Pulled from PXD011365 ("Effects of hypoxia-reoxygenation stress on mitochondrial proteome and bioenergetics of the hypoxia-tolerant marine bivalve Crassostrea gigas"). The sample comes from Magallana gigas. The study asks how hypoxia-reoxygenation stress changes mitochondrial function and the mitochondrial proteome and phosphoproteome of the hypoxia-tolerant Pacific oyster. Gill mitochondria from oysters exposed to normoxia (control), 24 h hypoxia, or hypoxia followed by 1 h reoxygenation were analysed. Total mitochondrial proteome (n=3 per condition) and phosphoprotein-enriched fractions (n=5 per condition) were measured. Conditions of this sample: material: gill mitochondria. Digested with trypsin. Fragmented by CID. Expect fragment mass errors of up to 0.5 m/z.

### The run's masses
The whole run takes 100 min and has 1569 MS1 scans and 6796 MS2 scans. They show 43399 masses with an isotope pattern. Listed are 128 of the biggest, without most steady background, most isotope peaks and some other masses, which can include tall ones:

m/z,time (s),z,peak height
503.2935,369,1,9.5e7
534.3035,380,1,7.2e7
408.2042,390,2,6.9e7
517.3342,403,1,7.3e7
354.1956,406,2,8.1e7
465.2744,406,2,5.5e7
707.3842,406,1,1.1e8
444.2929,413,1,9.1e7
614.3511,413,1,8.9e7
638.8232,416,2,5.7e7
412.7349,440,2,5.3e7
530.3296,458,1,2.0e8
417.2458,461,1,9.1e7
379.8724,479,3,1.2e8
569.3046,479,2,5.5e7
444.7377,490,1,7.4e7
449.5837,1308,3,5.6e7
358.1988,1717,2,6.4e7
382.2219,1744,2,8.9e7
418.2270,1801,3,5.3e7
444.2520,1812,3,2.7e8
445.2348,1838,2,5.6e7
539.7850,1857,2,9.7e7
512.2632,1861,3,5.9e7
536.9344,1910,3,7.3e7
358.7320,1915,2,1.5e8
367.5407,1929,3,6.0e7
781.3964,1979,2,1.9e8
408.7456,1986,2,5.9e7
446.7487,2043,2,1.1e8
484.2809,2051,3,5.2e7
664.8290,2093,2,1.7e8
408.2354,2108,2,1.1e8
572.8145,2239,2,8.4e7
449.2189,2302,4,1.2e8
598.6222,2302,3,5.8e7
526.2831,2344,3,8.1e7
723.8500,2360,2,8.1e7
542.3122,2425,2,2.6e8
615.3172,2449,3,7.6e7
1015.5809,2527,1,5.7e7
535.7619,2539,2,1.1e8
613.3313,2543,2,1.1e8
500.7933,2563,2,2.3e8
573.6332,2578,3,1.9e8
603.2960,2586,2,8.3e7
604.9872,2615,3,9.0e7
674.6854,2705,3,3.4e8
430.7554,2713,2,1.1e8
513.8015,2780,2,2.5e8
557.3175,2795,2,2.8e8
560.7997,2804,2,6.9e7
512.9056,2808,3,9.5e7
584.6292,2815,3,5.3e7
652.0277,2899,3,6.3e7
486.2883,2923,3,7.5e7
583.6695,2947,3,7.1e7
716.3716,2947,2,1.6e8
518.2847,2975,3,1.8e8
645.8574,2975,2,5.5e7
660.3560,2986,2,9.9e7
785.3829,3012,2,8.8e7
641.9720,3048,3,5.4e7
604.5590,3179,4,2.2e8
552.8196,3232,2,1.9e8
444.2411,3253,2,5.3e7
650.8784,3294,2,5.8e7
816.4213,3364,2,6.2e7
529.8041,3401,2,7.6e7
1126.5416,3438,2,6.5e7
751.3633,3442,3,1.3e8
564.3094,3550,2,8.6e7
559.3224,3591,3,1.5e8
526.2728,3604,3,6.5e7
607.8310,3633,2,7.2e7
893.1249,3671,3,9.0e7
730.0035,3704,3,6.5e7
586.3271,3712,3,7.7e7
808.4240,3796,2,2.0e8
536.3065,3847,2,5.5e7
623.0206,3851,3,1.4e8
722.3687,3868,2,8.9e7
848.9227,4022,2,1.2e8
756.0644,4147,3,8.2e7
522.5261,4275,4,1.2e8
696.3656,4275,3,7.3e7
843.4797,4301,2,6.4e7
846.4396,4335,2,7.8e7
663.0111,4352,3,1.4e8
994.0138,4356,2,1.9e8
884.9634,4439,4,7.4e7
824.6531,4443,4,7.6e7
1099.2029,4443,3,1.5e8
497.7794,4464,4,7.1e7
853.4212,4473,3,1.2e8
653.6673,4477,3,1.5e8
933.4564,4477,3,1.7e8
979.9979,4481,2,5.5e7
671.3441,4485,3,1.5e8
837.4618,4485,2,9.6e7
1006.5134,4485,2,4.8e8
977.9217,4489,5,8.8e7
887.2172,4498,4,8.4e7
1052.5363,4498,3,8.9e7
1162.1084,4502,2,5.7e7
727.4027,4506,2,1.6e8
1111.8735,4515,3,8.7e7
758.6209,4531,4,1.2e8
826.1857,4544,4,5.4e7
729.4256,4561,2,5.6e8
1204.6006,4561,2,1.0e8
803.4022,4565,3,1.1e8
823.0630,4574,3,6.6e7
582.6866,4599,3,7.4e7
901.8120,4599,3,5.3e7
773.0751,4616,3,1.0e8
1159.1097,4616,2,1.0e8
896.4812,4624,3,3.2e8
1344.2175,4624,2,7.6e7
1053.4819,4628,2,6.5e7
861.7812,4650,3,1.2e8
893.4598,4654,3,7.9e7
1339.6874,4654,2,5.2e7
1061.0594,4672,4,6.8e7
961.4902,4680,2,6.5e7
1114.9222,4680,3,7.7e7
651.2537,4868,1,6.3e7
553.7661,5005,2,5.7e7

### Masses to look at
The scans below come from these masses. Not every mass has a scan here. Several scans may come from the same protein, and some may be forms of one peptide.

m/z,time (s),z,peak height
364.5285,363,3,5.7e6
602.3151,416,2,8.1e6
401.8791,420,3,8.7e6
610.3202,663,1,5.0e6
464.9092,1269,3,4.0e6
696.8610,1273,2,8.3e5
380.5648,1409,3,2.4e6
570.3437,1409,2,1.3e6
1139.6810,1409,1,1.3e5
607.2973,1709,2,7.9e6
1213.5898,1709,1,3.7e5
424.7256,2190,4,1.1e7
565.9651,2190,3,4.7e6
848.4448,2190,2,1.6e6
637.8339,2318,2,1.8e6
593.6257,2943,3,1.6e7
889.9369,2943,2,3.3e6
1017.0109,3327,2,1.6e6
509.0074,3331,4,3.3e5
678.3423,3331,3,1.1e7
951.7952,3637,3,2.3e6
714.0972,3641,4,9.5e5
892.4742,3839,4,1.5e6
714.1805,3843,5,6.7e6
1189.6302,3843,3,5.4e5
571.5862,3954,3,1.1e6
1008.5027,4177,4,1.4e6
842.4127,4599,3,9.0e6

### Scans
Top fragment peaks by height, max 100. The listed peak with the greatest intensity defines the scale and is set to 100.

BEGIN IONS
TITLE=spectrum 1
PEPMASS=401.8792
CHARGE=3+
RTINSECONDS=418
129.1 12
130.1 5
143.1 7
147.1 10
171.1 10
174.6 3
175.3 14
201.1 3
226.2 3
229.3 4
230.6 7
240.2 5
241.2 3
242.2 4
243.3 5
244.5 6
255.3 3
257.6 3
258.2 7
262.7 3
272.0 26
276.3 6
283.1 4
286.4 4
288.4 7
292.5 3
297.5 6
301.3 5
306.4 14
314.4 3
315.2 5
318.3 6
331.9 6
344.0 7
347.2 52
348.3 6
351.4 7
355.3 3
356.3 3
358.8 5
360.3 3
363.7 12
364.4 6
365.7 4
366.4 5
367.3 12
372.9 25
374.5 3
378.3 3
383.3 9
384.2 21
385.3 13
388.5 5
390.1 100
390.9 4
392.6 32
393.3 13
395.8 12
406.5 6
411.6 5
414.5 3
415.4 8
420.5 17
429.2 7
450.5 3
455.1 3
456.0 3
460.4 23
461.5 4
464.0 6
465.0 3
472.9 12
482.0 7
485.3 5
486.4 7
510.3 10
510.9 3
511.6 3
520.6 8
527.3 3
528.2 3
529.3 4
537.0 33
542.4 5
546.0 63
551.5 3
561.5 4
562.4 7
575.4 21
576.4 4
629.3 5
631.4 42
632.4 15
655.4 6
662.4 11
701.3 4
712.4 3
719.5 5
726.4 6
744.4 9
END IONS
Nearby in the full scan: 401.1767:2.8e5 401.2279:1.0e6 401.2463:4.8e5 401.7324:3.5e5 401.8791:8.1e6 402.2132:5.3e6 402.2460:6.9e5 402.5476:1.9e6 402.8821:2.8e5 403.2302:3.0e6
Fragment matches: y1 +K (147.1); y2 +E (276.3); y3 +A (347.2); y4 +L (460.4); y5 +D (575.4); y6 +S (662.4); y7 +G (719.5); y10^2 +KNE (546.0); b2 +LK (242.2); b3 +N (356.3); b4 +E (485.3); b5 +G (542.4); b5^2 (272.0); b6 +S (629.3); b7 +D (744.4); b7^2 (372.9); y1-H2O (129.1); y9-H2O^2 (472.9); y10-H2O^2 (537.0); b6-H2O^2 (306.4); b7-H2O^2 (363.7); b8-H2O^2 (420.5); y4+i (461.5); y5+i (576.4)
Proposed sequence: LKNEGSDLAEK (99%)
From: Dolichyl-diphosphooligosaccharide--protein glycosyltransferase subunit 1 (A0A8W8LRU3, Magallana gigas)

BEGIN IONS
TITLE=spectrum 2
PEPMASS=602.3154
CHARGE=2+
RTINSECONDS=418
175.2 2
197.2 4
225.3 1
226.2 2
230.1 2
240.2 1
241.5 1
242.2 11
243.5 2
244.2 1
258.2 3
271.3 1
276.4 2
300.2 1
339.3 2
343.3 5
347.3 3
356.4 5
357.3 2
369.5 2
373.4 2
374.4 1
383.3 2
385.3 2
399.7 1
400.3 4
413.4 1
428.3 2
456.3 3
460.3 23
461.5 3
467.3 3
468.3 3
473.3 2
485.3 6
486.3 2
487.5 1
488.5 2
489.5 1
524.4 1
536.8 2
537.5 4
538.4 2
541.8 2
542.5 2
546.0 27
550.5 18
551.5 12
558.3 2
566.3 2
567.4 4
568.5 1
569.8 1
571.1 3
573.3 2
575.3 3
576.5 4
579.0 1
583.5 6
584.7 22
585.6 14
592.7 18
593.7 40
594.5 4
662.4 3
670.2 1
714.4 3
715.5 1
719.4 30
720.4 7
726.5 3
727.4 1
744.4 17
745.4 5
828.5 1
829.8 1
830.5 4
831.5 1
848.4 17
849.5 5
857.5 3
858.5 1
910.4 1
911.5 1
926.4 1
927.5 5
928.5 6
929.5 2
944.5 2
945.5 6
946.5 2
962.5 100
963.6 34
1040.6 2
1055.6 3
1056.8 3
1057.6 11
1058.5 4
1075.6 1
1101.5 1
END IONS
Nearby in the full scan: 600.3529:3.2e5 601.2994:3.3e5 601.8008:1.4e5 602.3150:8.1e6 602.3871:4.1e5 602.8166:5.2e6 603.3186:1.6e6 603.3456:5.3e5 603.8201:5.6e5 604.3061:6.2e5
The same neutral mass as scan 1, in a different charge state and at about the same time. Recurring here: scan 1's b7, y2, y3, y4, y5, y6, y7 and y10^2.
Fragment matches: y2 +EK (276.4); y3 +A (347.3); y4 +L (460.3); y5 +D (575.3); y6 +S (662.4); y7 +G (719.4); y8 +E (848.4); y9 +N (962.5); y10^2 +K (546.0); b2 +LK (242.2); b3 +N (356.4); b4 +E (485.3); b7 +GSD (744.4); b8 +L (857.5); b9 +A (928.5); b10 +E (1057.6); y2-H2O (258.2); y5-NH3 (558.3); y8-H2O (830.5); y9-NH3 (945.5); b4-H2O (467.3); b7-H2O (726.5); prec-H2O^2 (593.7); y4+i (461.5); b4+i (486.3); y7+i (720.4); b7+i (745.4); y8-H2O+i (831.5); y8+i (849.5); b8+i (858.5); b9+i (929.5); y9-NH3+i (946.5); y9+i (963.6); b10+i (1058.5)
Proposed sequence: LKNEGSDLAEK (99%)
From: Dolichyl-diphosphooligosaccharide--protein glycosyltransferase subunit 1 (A0A8W8LRU3, Magallana gigas)

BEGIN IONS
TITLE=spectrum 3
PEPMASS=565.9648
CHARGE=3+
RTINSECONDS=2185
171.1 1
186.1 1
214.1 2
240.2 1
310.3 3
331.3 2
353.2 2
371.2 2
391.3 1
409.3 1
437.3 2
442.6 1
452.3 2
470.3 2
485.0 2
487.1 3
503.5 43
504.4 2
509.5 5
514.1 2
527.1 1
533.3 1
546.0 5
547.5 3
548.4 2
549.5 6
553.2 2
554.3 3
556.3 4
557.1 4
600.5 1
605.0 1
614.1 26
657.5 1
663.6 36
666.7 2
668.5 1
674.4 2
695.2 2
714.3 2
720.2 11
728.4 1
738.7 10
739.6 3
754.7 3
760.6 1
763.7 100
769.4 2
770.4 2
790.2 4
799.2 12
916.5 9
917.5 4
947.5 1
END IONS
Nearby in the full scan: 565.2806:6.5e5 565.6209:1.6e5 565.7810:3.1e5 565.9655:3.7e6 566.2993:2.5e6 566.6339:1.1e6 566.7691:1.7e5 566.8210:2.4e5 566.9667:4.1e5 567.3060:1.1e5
Fragment matches: y8^2 (485.0); y9^2 +E (549.5); y10^2 +E (614.1); y11^2 +V (663.6); y12^2 +L (720.2); y13^2 +S (763.7); y13^3 (509.5); y14^2 +A (799.2); y13-H2O^3 (503.5)
Proposed sequence: VASLVEEVQSAHDRR (99%)
From: Dolichyl-diphosphooligosaccharide--protein glycosyltransferase subunit 1 (A0A8W8LRU3, Magallana gigas)

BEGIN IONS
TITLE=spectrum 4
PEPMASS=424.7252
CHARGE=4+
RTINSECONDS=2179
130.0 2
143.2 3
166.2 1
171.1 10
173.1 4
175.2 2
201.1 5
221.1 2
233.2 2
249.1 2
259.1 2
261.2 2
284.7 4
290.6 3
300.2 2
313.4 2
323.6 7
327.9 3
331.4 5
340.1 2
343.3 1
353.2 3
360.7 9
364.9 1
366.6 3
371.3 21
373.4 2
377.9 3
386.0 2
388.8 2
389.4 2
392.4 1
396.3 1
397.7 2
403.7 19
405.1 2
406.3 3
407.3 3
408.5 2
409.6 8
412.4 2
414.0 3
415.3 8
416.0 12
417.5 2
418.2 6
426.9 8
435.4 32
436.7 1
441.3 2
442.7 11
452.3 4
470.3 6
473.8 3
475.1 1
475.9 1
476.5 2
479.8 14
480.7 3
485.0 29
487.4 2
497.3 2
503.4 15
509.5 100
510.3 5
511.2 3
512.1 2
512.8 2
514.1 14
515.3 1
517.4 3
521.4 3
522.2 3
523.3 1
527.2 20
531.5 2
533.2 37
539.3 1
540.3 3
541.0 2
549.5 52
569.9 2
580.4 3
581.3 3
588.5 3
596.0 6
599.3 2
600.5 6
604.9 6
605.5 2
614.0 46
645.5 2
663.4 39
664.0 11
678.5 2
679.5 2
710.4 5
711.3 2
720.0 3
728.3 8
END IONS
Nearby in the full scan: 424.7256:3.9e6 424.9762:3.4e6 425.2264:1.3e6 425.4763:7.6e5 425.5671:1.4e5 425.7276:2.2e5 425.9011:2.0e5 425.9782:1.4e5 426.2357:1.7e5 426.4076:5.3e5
The same neutral mass as scan 3, at another charge and at about the same time. The peaks in common include that scan's y8^2, y9^2, y10^2, y11^2 and y13^3.
Fragment matches: y2 +RR (331.4); y7^2 (435.4); y8^2 +V (485.0); y9^2 +E (549.5); y10^2 +E (614.0); y10^3 (409.6); y11^2 +V (663.4); y11^3 (442.7); y13^3 +SL (509.5); y14^3 +A (533.2); b2 +VA (171.1); b5 +SLV (470.3); b6 +E (599.3); b7 +E (728.3); b4 or y6^2 (371.3)
Proposed sequence: VASLVEEVQSAHDRR (99%)
From: Dolichyl-diphosphooligosaccharide--protein glycosyltransferase subunit 1 (A0A8W8LRU3, Magallana gigas)

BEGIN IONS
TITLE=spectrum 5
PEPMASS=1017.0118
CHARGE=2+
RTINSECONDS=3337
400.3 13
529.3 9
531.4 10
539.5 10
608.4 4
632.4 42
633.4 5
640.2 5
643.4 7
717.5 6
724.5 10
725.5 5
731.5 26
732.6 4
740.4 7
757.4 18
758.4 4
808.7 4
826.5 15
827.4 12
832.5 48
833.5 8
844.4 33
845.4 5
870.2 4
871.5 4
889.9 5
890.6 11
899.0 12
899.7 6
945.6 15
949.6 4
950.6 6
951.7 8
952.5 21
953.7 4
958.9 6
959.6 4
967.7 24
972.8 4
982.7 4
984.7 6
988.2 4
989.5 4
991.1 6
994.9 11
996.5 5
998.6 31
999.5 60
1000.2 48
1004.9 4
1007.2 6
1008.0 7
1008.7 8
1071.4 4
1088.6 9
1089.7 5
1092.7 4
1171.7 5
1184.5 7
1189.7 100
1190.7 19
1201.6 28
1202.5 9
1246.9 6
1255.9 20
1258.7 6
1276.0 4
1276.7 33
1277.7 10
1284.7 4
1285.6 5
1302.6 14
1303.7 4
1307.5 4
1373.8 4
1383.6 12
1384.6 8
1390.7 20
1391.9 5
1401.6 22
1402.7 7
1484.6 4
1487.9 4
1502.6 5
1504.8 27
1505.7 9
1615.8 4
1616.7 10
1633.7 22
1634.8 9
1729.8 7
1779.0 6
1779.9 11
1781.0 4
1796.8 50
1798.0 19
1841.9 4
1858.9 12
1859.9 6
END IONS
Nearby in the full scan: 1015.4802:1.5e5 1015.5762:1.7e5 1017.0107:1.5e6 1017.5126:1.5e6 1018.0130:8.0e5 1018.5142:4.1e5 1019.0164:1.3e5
Fragment matches: y4 (531.4); y5 +T (632.4); y6 +V (731.5); y7 +T (832.5); y8 +L (945.6); y9 +F (1092.7); y10 +P (1189.7); y11 +S (1276.7); y12 +N (1390.7); y13 +N (1504.8); y14 +E (1633.7); y15 +Y (1796.8); y15^2 (899.0); y16^2 +H (967.7); b4 (529.3); b5 +N (643.4); b6 +N (757.4); b7 +S (844.4); b9 +PF (1088.6); b10 +L (1201.6); b11 +T (1302.6); b12 +V (1401.6); b13 +T (1502.6); b14 +N (1616.7); b15 +L (1729.8); b16 +E (1858.9); y10-H2O (1171.7); y11-H2O (1258.7); y14-H2O (1615.8); y15-NH3 (1779.9); b6-NH3 (740.4); b7-H2O (826.5); b9-NH3 (1071.4); b10-NH3 (1184.5); b11-H2O (1284.7); b11-NH3 (1285.6); b12-H2O (1383.6); b13-H2O (1484.6); b16-NH3 (1841.9); b3 or y3-NH3 (400.3); prec-H2O^2 (1008.0); y5+i (633.4); y6+i (732.6); b6+i (758.4); y7+i (833.5); b7+i (845.4); b9+i (1089.7); y10+i (1190.7); b10+i (1202.5); y11+i (1277.7); b11+i (1303.7); b12-H2O+i (1384.6); y12+i (1391.9); b12+i (1402.7); y13+i (1505.7); y14+i (1634.8); y15-NH3+i (1781.0); y15+i (1798.0); b16+i (1859.9)
Proposed sequence: VHYENNSPFLTVTNLER (99%)
From: Dolichyl-diphosphooligosaccharide--protein glycosyltransferase subunit 1 (A0A8W8LRU3, Magallana gigas)

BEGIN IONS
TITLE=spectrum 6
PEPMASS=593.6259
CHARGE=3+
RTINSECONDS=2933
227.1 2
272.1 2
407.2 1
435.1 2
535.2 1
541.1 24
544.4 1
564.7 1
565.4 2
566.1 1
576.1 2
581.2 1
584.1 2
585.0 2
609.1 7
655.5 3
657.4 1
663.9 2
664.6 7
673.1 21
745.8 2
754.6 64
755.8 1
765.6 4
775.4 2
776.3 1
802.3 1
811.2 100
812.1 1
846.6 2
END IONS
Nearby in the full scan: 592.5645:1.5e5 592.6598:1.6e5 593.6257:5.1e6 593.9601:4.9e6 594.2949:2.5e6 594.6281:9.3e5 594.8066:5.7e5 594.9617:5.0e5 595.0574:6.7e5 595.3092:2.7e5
Fragment matches: y9^2 (565.4); y10^2 +S (609.1); y11^2 +Q (673.1); y12^2 +Y (754.6); y13^2 +L (811.2); y13^3 (541.1); b3 +SAL (272.1); y11-H2O^2 (663.9)
Proposed sequence: SALYQSYDDAINKYK (90%)
From: Dolichyl-diphosphooligosaccharide--protein glycosyltransferase subunit 1 (A0A8W8LRU3, Magallana gigas)

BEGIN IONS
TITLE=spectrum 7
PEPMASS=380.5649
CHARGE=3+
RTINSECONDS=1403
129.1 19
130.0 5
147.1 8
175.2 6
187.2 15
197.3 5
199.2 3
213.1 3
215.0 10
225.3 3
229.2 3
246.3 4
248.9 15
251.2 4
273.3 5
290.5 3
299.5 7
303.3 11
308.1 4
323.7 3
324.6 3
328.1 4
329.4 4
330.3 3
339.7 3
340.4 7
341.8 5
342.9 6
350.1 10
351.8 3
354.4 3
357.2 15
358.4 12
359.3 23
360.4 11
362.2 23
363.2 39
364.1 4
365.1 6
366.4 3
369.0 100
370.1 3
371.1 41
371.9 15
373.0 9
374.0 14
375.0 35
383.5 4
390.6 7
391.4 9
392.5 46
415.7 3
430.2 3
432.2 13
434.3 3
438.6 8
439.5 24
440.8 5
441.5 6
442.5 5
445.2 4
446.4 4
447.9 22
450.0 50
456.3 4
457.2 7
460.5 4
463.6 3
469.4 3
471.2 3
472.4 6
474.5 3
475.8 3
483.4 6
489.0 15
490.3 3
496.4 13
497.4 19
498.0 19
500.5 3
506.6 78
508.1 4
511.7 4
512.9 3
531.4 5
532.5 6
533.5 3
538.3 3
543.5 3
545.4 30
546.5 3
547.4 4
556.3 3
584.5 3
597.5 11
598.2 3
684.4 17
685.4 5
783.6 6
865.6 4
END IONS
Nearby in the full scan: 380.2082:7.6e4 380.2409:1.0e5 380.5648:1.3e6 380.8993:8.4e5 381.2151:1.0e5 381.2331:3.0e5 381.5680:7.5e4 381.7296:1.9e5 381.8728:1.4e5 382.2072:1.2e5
Fragment matches: y1 +K (147.1); y2 +V (246.3); y3 +L (359.3); y4 +H (496.4); y4^2 (248.9); y5 +T (597.5); y6 +S (684.4); y7 +V (783.6); y7^2 (392.5); y8^2 +D (450.0); y9^2 +I (506.6); b3 +KID (357.2); b4 +V (456.3); b5 +S (543.5); b7^2 +TH (391.4); b8^2 +L (447.9); y1-H2O (129.1); b9^2 or y9-H2O^2 (497.4); prec-H2O^3 (375.0); y6+i (685.4)
Proposed sequence: KIDVSTHLVK (99%)
From: Dolichyl-diphosphooligosaccharide--protein glycosyltransferase subunit 1 (A0A8W8LRU3, Magallana gigas)

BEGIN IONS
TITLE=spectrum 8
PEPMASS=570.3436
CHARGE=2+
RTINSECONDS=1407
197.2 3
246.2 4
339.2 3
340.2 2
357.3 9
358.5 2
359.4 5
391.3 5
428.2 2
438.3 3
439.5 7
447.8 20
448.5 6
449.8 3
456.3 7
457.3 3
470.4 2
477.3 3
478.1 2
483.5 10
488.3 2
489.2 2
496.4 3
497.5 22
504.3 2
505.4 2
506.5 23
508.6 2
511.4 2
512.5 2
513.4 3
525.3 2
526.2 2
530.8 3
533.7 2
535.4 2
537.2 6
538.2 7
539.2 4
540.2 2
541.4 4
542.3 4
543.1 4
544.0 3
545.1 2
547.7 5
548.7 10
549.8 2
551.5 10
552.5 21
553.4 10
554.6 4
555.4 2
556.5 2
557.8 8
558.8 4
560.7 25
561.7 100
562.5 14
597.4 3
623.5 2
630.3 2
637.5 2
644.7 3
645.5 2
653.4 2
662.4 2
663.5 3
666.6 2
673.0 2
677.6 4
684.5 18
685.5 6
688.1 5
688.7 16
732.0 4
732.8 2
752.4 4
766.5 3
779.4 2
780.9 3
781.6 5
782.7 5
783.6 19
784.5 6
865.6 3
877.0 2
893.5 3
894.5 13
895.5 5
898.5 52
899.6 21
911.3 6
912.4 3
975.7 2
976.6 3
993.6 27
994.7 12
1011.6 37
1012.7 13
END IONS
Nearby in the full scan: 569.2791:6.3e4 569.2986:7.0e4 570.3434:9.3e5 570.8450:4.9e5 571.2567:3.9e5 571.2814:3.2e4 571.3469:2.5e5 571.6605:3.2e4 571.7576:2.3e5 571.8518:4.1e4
Same neutral mass as scan 7, in a different charge state and at about the same time. The peaks in common include that scan's b8^2, y2, y3, y4, y5, y6, y7 and y9^2.
Fragment matches: y2 +VK (246.2); y3 +L (359.4); y4 +H (496.4); y5 +T (597.4); y6 +S (684.5); y7 +V (783.6); y8 +D (898.5); y9 +I (1011.6); y9^2 (506.5); b3 +KID (357.3); b4 +V (456.3); b8 (894.5); b8^2 (447.8); b9 +V (993.6); b3-H2O (339.2); b4-H2O (438.3); b5-H2O (525.3); b9-NH3 (976.6); b9^2 or y9-H2O^2 (497.5); prec-H2O^2 (561.7); b4+i (457.3); y6+i (685.5); y7+i (784.5); b8+i (895.5); y8+i (899.6); b9+i (994.7); y9+i (1012.7)
Proposed sequence: KIDVSTHLVK (99%)
From: Dolichyl-diphosphooligosaccharide--protein glycosyltransferase subunit 1 (A0A8W8LRU3, Magallana gigas)

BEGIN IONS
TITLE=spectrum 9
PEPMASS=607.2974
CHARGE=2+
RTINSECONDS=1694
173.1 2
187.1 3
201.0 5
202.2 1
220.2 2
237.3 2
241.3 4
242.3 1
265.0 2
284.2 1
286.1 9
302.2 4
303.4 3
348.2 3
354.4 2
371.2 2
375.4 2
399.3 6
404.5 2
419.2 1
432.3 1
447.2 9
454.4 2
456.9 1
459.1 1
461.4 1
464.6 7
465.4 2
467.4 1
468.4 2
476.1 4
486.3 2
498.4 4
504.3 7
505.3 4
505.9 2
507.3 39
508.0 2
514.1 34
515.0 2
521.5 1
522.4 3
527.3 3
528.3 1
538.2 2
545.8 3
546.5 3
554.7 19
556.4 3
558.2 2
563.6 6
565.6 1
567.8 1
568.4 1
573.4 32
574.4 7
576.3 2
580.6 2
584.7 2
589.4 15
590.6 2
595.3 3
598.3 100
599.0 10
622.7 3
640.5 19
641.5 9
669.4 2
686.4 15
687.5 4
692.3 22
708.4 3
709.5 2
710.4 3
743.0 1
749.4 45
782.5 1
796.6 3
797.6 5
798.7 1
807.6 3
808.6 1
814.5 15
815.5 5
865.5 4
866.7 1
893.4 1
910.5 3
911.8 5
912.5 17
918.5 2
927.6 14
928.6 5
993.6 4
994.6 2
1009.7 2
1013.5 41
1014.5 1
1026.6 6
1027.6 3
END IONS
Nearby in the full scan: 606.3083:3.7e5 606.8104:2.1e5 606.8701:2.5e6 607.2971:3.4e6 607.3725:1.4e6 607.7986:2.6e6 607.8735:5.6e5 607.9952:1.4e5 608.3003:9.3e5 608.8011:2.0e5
Fragment matches: y4 (595.3); y5 +P (692.3); y6 +G (749.4); y7 +Y (912.5); y8 +T (1013.5); y8^2 (507.3); b2 +TV (201.0); b3 +T (302.2); b4 +Y (465.4); b5 +G (522.4); y2-NH3 (286.1); b4-H2O (447.2); b5-H2O (504.3); a2 (173.1); prec-H2O^2 (598.3); y8+i (1014.5)
Proposed sequence: TVTYGPYEQR (99%)
From: Dolichyl-diphosphooligosaccharide--protein glycosyltransferase subunit 1 (A0A8W8LRU3, Magallana gigas)

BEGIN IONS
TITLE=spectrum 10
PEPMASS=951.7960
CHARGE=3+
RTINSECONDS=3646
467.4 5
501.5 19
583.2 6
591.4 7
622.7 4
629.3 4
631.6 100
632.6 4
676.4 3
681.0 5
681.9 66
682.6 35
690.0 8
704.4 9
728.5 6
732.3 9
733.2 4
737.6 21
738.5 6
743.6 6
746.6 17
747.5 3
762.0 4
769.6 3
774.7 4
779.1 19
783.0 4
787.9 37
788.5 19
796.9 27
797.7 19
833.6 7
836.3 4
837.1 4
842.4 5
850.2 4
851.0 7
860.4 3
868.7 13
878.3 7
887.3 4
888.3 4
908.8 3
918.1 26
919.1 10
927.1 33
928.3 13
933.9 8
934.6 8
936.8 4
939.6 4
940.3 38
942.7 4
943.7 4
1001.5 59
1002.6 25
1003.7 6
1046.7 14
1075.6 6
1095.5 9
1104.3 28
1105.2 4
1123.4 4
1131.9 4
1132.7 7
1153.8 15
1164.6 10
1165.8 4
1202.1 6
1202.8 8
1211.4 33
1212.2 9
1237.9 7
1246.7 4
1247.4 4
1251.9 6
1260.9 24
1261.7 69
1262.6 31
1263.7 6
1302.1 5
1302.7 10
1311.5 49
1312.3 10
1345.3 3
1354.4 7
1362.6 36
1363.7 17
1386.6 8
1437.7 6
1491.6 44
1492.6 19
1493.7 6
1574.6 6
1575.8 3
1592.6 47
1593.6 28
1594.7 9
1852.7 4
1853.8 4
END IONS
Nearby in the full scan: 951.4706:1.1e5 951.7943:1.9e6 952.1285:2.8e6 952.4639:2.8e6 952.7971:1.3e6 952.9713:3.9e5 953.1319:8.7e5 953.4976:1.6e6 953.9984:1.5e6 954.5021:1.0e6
Fragment matches: y5 (591.4); y6 +I (704.4); y9 +PAE (1001.5); y9^2 (501.5); y10 +Y (1164.6); y11 +P (1261.7); y11^2 (631.6); y12 +T (1362.6); y12^2 (681.9); y15^2 +HAL (842.4); y19^2 (1046.7); y20^2 +D (1104.3); y21^2 +V (1153.8); y22^2 +D (1211.4); y23^2 +V (1260.9); y24^2 +T (1311.5); b13^2 (690.0); b14 +L (1491.6); b14^2 (746.6); b15 +T (1592.6); b15^2 (796.9); b17 +PY (1852.7); b17^2 (927.1); b20^2 +PAE (1075.6); b21^2 +I (1131.9); b23^2 +TQ (1246.7); b6-H2O (629.3); b15-H2O^2 (787.9); y20-NH3^2 or y20-H2O^2 (1095.5); y9+i (1002.6); y10+i (1165.8); y11+i (1262.6); y12+i (1363.7); b14+i (1492.6); b15+i (1593.6); b17+i (1853.8)
Proposed sequence: TMTVDVDSSYAHALTPYPAEITQSQK (99%)
From: Dolichyl-diphosphooligosaccharide--protein glycosyltransferase subunit 1 (A0A8W8LRU3, Magallana gigas)

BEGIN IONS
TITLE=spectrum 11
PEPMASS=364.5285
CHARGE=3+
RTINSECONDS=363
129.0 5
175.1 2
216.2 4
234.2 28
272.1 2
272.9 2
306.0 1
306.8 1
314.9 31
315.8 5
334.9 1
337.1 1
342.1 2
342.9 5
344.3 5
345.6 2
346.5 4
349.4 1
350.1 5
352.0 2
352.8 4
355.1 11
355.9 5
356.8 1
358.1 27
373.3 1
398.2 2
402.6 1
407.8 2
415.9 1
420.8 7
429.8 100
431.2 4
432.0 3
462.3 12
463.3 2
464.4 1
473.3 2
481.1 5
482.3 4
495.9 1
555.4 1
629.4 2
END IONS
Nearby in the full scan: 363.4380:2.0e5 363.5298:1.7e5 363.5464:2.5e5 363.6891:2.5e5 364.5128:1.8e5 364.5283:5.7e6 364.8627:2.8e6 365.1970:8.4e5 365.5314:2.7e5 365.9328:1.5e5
Fragment matches: y2 +SK (234.2); y4 +LD (462.3); y7^2 +RED (432.0); b7^2 (429.8); y1-H2O (129.0); y2-H2O (216.2); b7-H2O^2 (420.8); a3 (358.1); y4+i (463.3)
Proposed sequence: TKREDLDSK (99%)
From: Dolichyl-diphosphooligosaccharide--protein glycosyltransferase subunit 1 (A0A8W8LRU3, Magallana gigas)

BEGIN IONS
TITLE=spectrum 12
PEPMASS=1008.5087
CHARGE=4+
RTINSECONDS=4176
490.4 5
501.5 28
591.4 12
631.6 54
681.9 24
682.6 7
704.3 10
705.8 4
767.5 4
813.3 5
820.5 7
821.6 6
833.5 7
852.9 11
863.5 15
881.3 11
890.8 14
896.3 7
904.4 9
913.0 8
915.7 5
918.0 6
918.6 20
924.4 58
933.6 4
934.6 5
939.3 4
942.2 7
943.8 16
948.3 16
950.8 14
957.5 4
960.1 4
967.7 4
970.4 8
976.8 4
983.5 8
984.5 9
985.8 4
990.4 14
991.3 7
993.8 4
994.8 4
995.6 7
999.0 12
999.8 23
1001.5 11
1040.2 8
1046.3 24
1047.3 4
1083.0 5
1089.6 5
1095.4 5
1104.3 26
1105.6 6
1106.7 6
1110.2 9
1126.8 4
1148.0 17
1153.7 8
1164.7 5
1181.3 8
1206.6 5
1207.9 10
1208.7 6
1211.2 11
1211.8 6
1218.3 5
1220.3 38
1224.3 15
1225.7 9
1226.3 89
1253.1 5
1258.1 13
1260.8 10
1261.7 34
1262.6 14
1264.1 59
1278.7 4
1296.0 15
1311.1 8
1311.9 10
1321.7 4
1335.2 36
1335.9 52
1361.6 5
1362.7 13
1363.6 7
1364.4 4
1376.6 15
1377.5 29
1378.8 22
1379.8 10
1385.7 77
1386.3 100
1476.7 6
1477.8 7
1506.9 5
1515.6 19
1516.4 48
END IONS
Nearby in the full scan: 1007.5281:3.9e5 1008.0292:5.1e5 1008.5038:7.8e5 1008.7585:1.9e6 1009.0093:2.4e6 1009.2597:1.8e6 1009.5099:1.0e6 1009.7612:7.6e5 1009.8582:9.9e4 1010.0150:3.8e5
Relative to scan 10, this peptide measures about 1177.64 Da heavier. The peaks in common include scan 10's y9^2, y11, y12, y12^2, y20^2, y21^2, y22^2 and y23^2. Shifted by that mass, divided by the ion's charge: scan 10's b13^2 to 1278.7 (b24^2 here), b14^2 to 1335.2 (b25^2 here), b15^2 to 1385.7 (b26^2 here), b17^2 to 1515.6 (b28^2 here).
Fragment matches: y4 (490.4); y5 +T (591.4); y6 +I (704.3); y7 +E (833.5); y8 +A (904.4); y9 +P (1001.5); y9^2 (501.5); y11 +PY (1261.7); y12 +T (1362.7); y12^2 (681.9); y20^2 (1104.3); y21^2 +V (1153.7); y22^2 +D (1211.2); y23^2 +V (1260.8); y34^3 (1226.3); y35^3 +L (1264.1); b7 (767.5); b16^2 (863.5); b17^2 +V (913.0); b18^2 +D (970.4); b24^2 (1278.7); b24^3 (852.9); b25^2 +L (1335.2); b25^3 (890.8); b26^2 +T (1385.7); b26^3 (924.4); b28^2 +PY (1515.6); b31^3 +PAE (1110.2); b34^3 +ITQ (1224.3); b36^3 +SQ (1296.0); y9-NH3 (984.5); y11^2 or b12-H2O^2 (631.6); y19^2 or y29^3 (1046.3); y25^2 or b26-H2O^2 (1376.6); y11+i (1262.6); y12+i (1363.6)
Proposed sequence: IELPSNLEPGKTMTVDVDSSYAHALTPYPAEITQSQK (99%)
From: Dolichyl-diphosphooligosaccharide--protein glycosyltransferase subunit 1 (A0A8W8LRU3, Magallana gigas)

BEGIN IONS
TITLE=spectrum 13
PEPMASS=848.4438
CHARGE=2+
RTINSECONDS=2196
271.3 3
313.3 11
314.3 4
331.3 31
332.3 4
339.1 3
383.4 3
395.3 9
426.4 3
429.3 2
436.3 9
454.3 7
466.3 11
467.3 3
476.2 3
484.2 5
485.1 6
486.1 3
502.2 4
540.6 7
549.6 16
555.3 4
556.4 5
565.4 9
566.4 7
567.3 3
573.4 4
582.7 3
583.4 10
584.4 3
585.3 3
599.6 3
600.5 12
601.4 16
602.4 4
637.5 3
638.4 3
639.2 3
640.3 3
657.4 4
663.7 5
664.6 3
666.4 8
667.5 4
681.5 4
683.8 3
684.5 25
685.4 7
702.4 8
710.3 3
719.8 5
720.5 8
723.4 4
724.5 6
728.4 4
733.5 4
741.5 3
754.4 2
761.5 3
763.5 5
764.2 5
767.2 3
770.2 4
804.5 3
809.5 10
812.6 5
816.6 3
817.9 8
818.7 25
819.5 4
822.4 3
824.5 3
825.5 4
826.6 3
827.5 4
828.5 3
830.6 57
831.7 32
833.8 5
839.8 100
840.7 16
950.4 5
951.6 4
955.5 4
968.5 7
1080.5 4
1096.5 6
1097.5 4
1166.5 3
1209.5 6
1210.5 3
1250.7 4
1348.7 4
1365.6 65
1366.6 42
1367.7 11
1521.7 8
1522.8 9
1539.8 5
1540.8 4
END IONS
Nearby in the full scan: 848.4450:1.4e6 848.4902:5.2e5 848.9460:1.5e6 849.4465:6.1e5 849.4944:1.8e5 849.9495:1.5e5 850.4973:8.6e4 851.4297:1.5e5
Same neutral mass as scan 4, in a different charge state and at about the same time. The peaks in common include scan 4's b6, b7, y2 and y9^2.
Fragment matches: y2 +RR (331.3); y4 +HD (583.4); y6 +SA (741.5); y8 +VQ (968.5); y9^2 +E (549.6); b6 (599.6); b7 +E (728.4); b8 +V (827.5); b9 +Q (955.5); b12 +SAH (1250.7); b13 +D (1365.6); b14 +R (1521.7); y2-H2O (313.3); y3-NH3 (429.3); y4-H2O (565.4); y6-H2O (723.4); y6-NH3 (724.5); y8-H2O (950.4); y9-NH3 (1080.5); y10-NH3 (1209.5); b8-H2O (809.5); b11-NH3 (1096.5); b13-NH3 (1348.7); prec-H2O^2 (839.8); y4+i (584.4); b8+i (828.5); y10-NH3+i (1210.5); b13+i (1366.6); b14+i (1522.8)
Proposed sequence: VASLVEEVQSAHDRR (99%)
From: Dolichyl-diphosphooligosaccharide--protein glycosyltransferase subunit 1 (A0A8W8LRU3, Magallana gigas)

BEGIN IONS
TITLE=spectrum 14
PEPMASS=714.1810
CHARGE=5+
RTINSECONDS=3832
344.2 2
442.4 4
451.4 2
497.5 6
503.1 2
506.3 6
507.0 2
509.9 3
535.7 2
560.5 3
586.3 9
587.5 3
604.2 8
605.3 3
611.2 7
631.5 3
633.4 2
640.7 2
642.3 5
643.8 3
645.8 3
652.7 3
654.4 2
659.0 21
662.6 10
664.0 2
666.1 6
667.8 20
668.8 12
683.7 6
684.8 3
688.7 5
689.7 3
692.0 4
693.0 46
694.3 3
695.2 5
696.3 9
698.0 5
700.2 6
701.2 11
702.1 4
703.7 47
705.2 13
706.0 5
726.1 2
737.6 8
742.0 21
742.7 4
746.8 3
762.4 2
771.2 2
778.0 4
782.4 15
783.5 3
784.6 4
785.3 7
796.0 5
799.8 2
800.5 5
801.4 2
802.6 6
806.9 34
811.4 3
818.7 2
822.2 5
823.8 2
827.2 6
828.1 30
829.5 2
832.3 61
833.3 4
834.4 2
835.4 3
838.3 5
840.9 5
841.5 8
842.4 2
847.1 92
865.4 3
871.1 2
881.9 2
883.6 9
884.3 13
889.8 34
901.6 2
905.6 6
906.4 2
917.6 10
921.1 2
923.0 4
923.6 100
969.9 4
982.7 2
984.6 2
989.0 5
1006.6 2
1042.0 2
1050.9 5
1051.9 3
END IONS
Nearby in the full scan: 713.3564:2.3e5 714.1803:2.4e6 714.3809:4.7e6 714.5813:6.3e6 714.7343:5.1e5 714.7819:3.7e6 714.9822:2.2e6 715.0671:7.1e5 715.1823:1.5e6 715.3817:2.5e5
Fragment matches: y14^2 (806.9); y21^3 (828.1); y22^3 +G (847.1); y23^3 +Q (889.8); y24^3 +T (923.6); b3 +LET (344.2); b5 +PY (604.2); b6 +P (701.2); b7 +V (800.5); b8 +T (901.6); b5-H2O (586.3); b7-H2O (782.4); b8-H2O or y23-H2O^3 (883.6); b5-H2O+i (587.5); b5+i (605.3); b6+i (702.1); b7-H2O+i (783.5); b7+i (801.4)
Proposed sequence: LETPYPVTQGENQLHFTYLDTTGRPVIVIHK (99%)
From: Dolichyl-diphosphooligosaccharide--protein glycosyltransferase subunit 1 (A0A8W8LRU3, Magallana gigas)

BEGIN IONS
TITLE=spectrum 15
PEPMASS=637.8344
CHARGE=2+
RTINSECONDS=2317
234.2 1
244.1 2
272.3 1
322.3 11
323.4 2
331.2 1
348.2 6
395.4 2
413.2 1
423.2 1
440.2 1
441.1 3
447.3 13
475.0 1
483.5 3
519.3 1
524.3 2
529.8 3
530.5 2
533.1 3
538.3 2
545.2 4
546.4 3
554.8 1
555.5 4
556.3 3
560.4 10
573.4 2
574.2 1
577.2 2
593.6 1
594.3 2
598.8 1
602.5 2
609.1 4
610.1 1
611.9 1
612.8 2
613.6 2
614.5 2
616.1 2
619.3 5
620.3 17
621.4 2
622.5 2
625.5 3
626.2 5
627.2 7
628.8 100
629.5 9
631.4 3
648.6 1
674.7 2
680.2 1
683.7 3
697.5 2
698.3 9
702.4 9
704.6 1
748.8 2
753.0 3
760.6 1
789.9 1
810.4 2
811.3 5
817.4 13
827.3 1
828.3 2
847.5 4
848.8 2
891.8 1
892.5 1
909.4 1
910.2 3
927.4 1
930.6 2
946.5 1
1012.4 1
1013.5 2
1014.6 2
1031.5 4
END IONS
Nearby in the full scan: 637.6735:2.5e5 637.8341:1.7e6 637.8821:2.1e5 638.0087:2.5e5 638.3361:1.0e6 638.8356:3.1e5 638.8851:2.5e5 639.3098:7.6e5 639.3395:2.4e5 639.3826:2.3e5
Fragment matches: y3 +NSK (348.2); y7 (702.4); y8 +D (817.4); y9 +I (930.6); y10 +T (1031.5); b5 (573.4); b4-NH3 (441.1); a5 (545.2); prec-H2O^2 (628.8)
Proposed sequence: QDTIDGAILNSK (95%)
From: a variant or close relative of Dolichyl-diphosphooligosaccharide--protein glycosyltransferase subunit 1 (A0A8W8LRU3, Magallana gigas)

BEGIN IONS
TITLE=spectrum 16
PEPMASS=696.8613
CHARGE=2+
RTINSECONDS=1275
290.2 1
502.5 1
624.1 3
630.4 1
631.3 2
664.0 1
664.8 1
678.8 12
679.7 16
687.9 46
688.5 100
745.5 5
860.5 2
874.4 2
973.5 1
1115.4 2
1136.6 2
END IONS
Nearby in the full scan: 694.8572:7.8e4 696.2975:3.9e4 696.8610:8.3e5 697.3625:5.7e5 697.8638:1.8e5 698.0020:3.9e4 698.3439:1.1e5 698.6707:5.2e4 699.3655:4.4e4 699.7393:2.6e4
Fragment matches: y6 (745.5); b7-NH3 (874.4); prec-H2O^2 (687.9)
Proposed sequence: QQYLDNEKINK (99%)
From: Dolichyl-diphosphooligosaccharide--protein glycosyltransferase subunit 1 (A0A8W8LRU3, Magallana gigas)

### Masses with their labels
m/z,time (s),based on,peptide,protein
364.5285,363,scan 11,TKREDLDSK,Dolichyl-diphosphooligosaccharide--protein glycosyltransferase subunit 1 (A0A8W8LRU3)
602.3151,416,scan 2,LKNEGSDLAEK,Dolichyl-diphosphooligosaccharide--protein glycosyltransferase subunit 1 (A0A8W8LRU3)
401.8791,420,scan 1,LKNEGSDLAEK,Dolichyl-diphosphooligosaccharide--protein glycosyltransferase subunit 1 (A0A8W8LRU3)
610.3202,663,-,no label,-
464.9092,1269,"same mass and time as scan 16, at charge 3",QQYLDNEKINK,Dolichyl-diphosphooligosaccharide--protein glycosyltransferase subunit 1 (A0A8W8LRU3)
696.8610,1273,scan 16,QQYLDNEKINK,Dolichyl-diphosphooligosaccharide--protein glycosyltransferase subunit 1 (A0A8W8LRU3)
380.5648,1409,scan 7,KIDVSTHLVK,Dolichyl-diphosphooligosaccharide--protein glycosyltransferase subunit 1 (A0A8W8LRU3)
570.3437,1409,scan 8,KIDVSTHLVK,Dolichyl-diphosphooligosaccharide--protein glycosyltransferase subunit 1 (A0A8W8LRU3)
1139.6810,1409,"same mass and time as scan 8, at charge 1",KIDVSTHLVK,Dolichyl-diphosphooligosaccharide--protein glycosyltransferase subunit 1 (A0A8W8LRU3)
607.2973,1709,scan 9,TVTYGPYEQR,Dolichyl-diphosphooligosaccharide--protein glycosyltransferase subunit 1 (A0A8W8LRU3)
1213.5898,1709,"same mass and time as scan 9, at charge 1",TVTYGPYEQR,Dolichyl-diphosphooligosaccharide--protein glycosyltransferase subunit 1 (A0A8W8LRU3)
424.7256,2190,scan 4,VASLVEEVQSAHDRR,Dolichyl-diphosphooligosaccharide--protein glycosyltransferase subunit 1 (A0A8W8LRU3)
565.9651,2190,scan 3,VASLVEEVQSAHDRR,Dolichyl-diphosphooligosaccharide--protein glycosyltransferase subunit 1 (A0A8W8LRU3)
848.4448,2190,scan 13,VASLVEEVQSAHDRR,Dolichyl-diphosphooligosaccharide--protein glycosyltransferase subunit 1 (A0A8W8LRU3)
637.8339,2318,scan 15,QDTIDGAILNSK,a variant or close relative of Dolichyl-diphosphooligosaccharide--protein glycosyltransferase subunit 1 (A0A8W8LRU3)
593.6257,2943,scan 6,SALYQSYDDAINKYK,Dolichyl-diphosphooligosaccharide--protein glycosyltransferase subunit 1 (A0A8W8LRU3)
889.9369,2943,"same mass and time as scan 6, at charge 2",SALYQSYDDAINKYK,Dolichyl-diphosphooligosaccharide--protein glycosyltransferase subunit 1 (A0A8W8LRU3)
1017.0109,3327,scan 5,VHYENNSPFLTVTNLER,Dolichyl-diphosphooligosaccharide--protein glycosyltransferase subunit 1 (A0A8W8LRU3)
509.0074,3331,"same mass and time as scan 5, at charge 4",VHYENNSPFLTVTNLER,Dolichyl-diphosphooligosaccharide--protein glycosyltransferase subunit 1 (A0A8W8LRU3)
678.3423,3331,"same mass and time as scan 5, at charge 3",VHYENNSPFLTVTNLER,Dolichyl-diphosphooligosaccharide--protein glycosyltransferase subunit 1 (A0A8W8LRU3)
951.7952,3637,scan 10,TMTVDVDSSYAHALTPYPAEITQSQK,Dolichyl-diphosphooligosaccharide--protein glycosyltransferase subunit 1 (A0A8W8LRU3)
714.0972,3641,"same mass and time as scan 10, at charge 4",TMTVDVDSSYAHALTPYPAEITQSQK,Dolichyl-diphosphooligosaccharide--protein glycosyltransferase subunit 1 (A0A8W8LRU3)
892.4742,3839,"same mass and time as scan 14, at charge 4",LETPYPVTQGENQLHFTYLDTTGRPVIVIHK,Dolichyl-diphosphooligosaccharide--protein glycosyltransferase subunit 1 (A0A8W8LRU3)
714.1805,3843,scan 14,LETPYPVTQGENQLHFTYLDTTGRPVIVIHK,Dolichyl-diphosphooligosaccharide--protein glycosyltransferase subunit 1 (A0A8W8LRU3)
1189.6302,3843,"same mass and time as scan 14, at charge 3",LETPYPVTQGENQLHFTYLDTTGRPVIVIHK,Dolichyl-diphosphooligosaccharide--protein glycosyltransferase subunit 1 (A0A8W8LRU3)
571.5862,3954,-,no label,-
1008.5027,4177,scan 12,IELPSNLEPGKTMTVDVDSSYAHALTPYPAEITQSQK,Dolichyl-diphosphooligosaccharide--protein glycosyltransferase subunit 1 (A0A8W8LRU3)
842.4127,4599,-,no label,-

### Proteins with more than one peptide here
- Scans 1, 2, 3, 4, 5, 6, 7, 8, 9, 10, 11, 12, 13, 14, 15 and 16: 12 peptides of Dolichyl-diphosphooligosaccharide--protein glycosyltransferase subunit 1 (A0A8W8LRU3, Magallana gigas) or of its close relatives.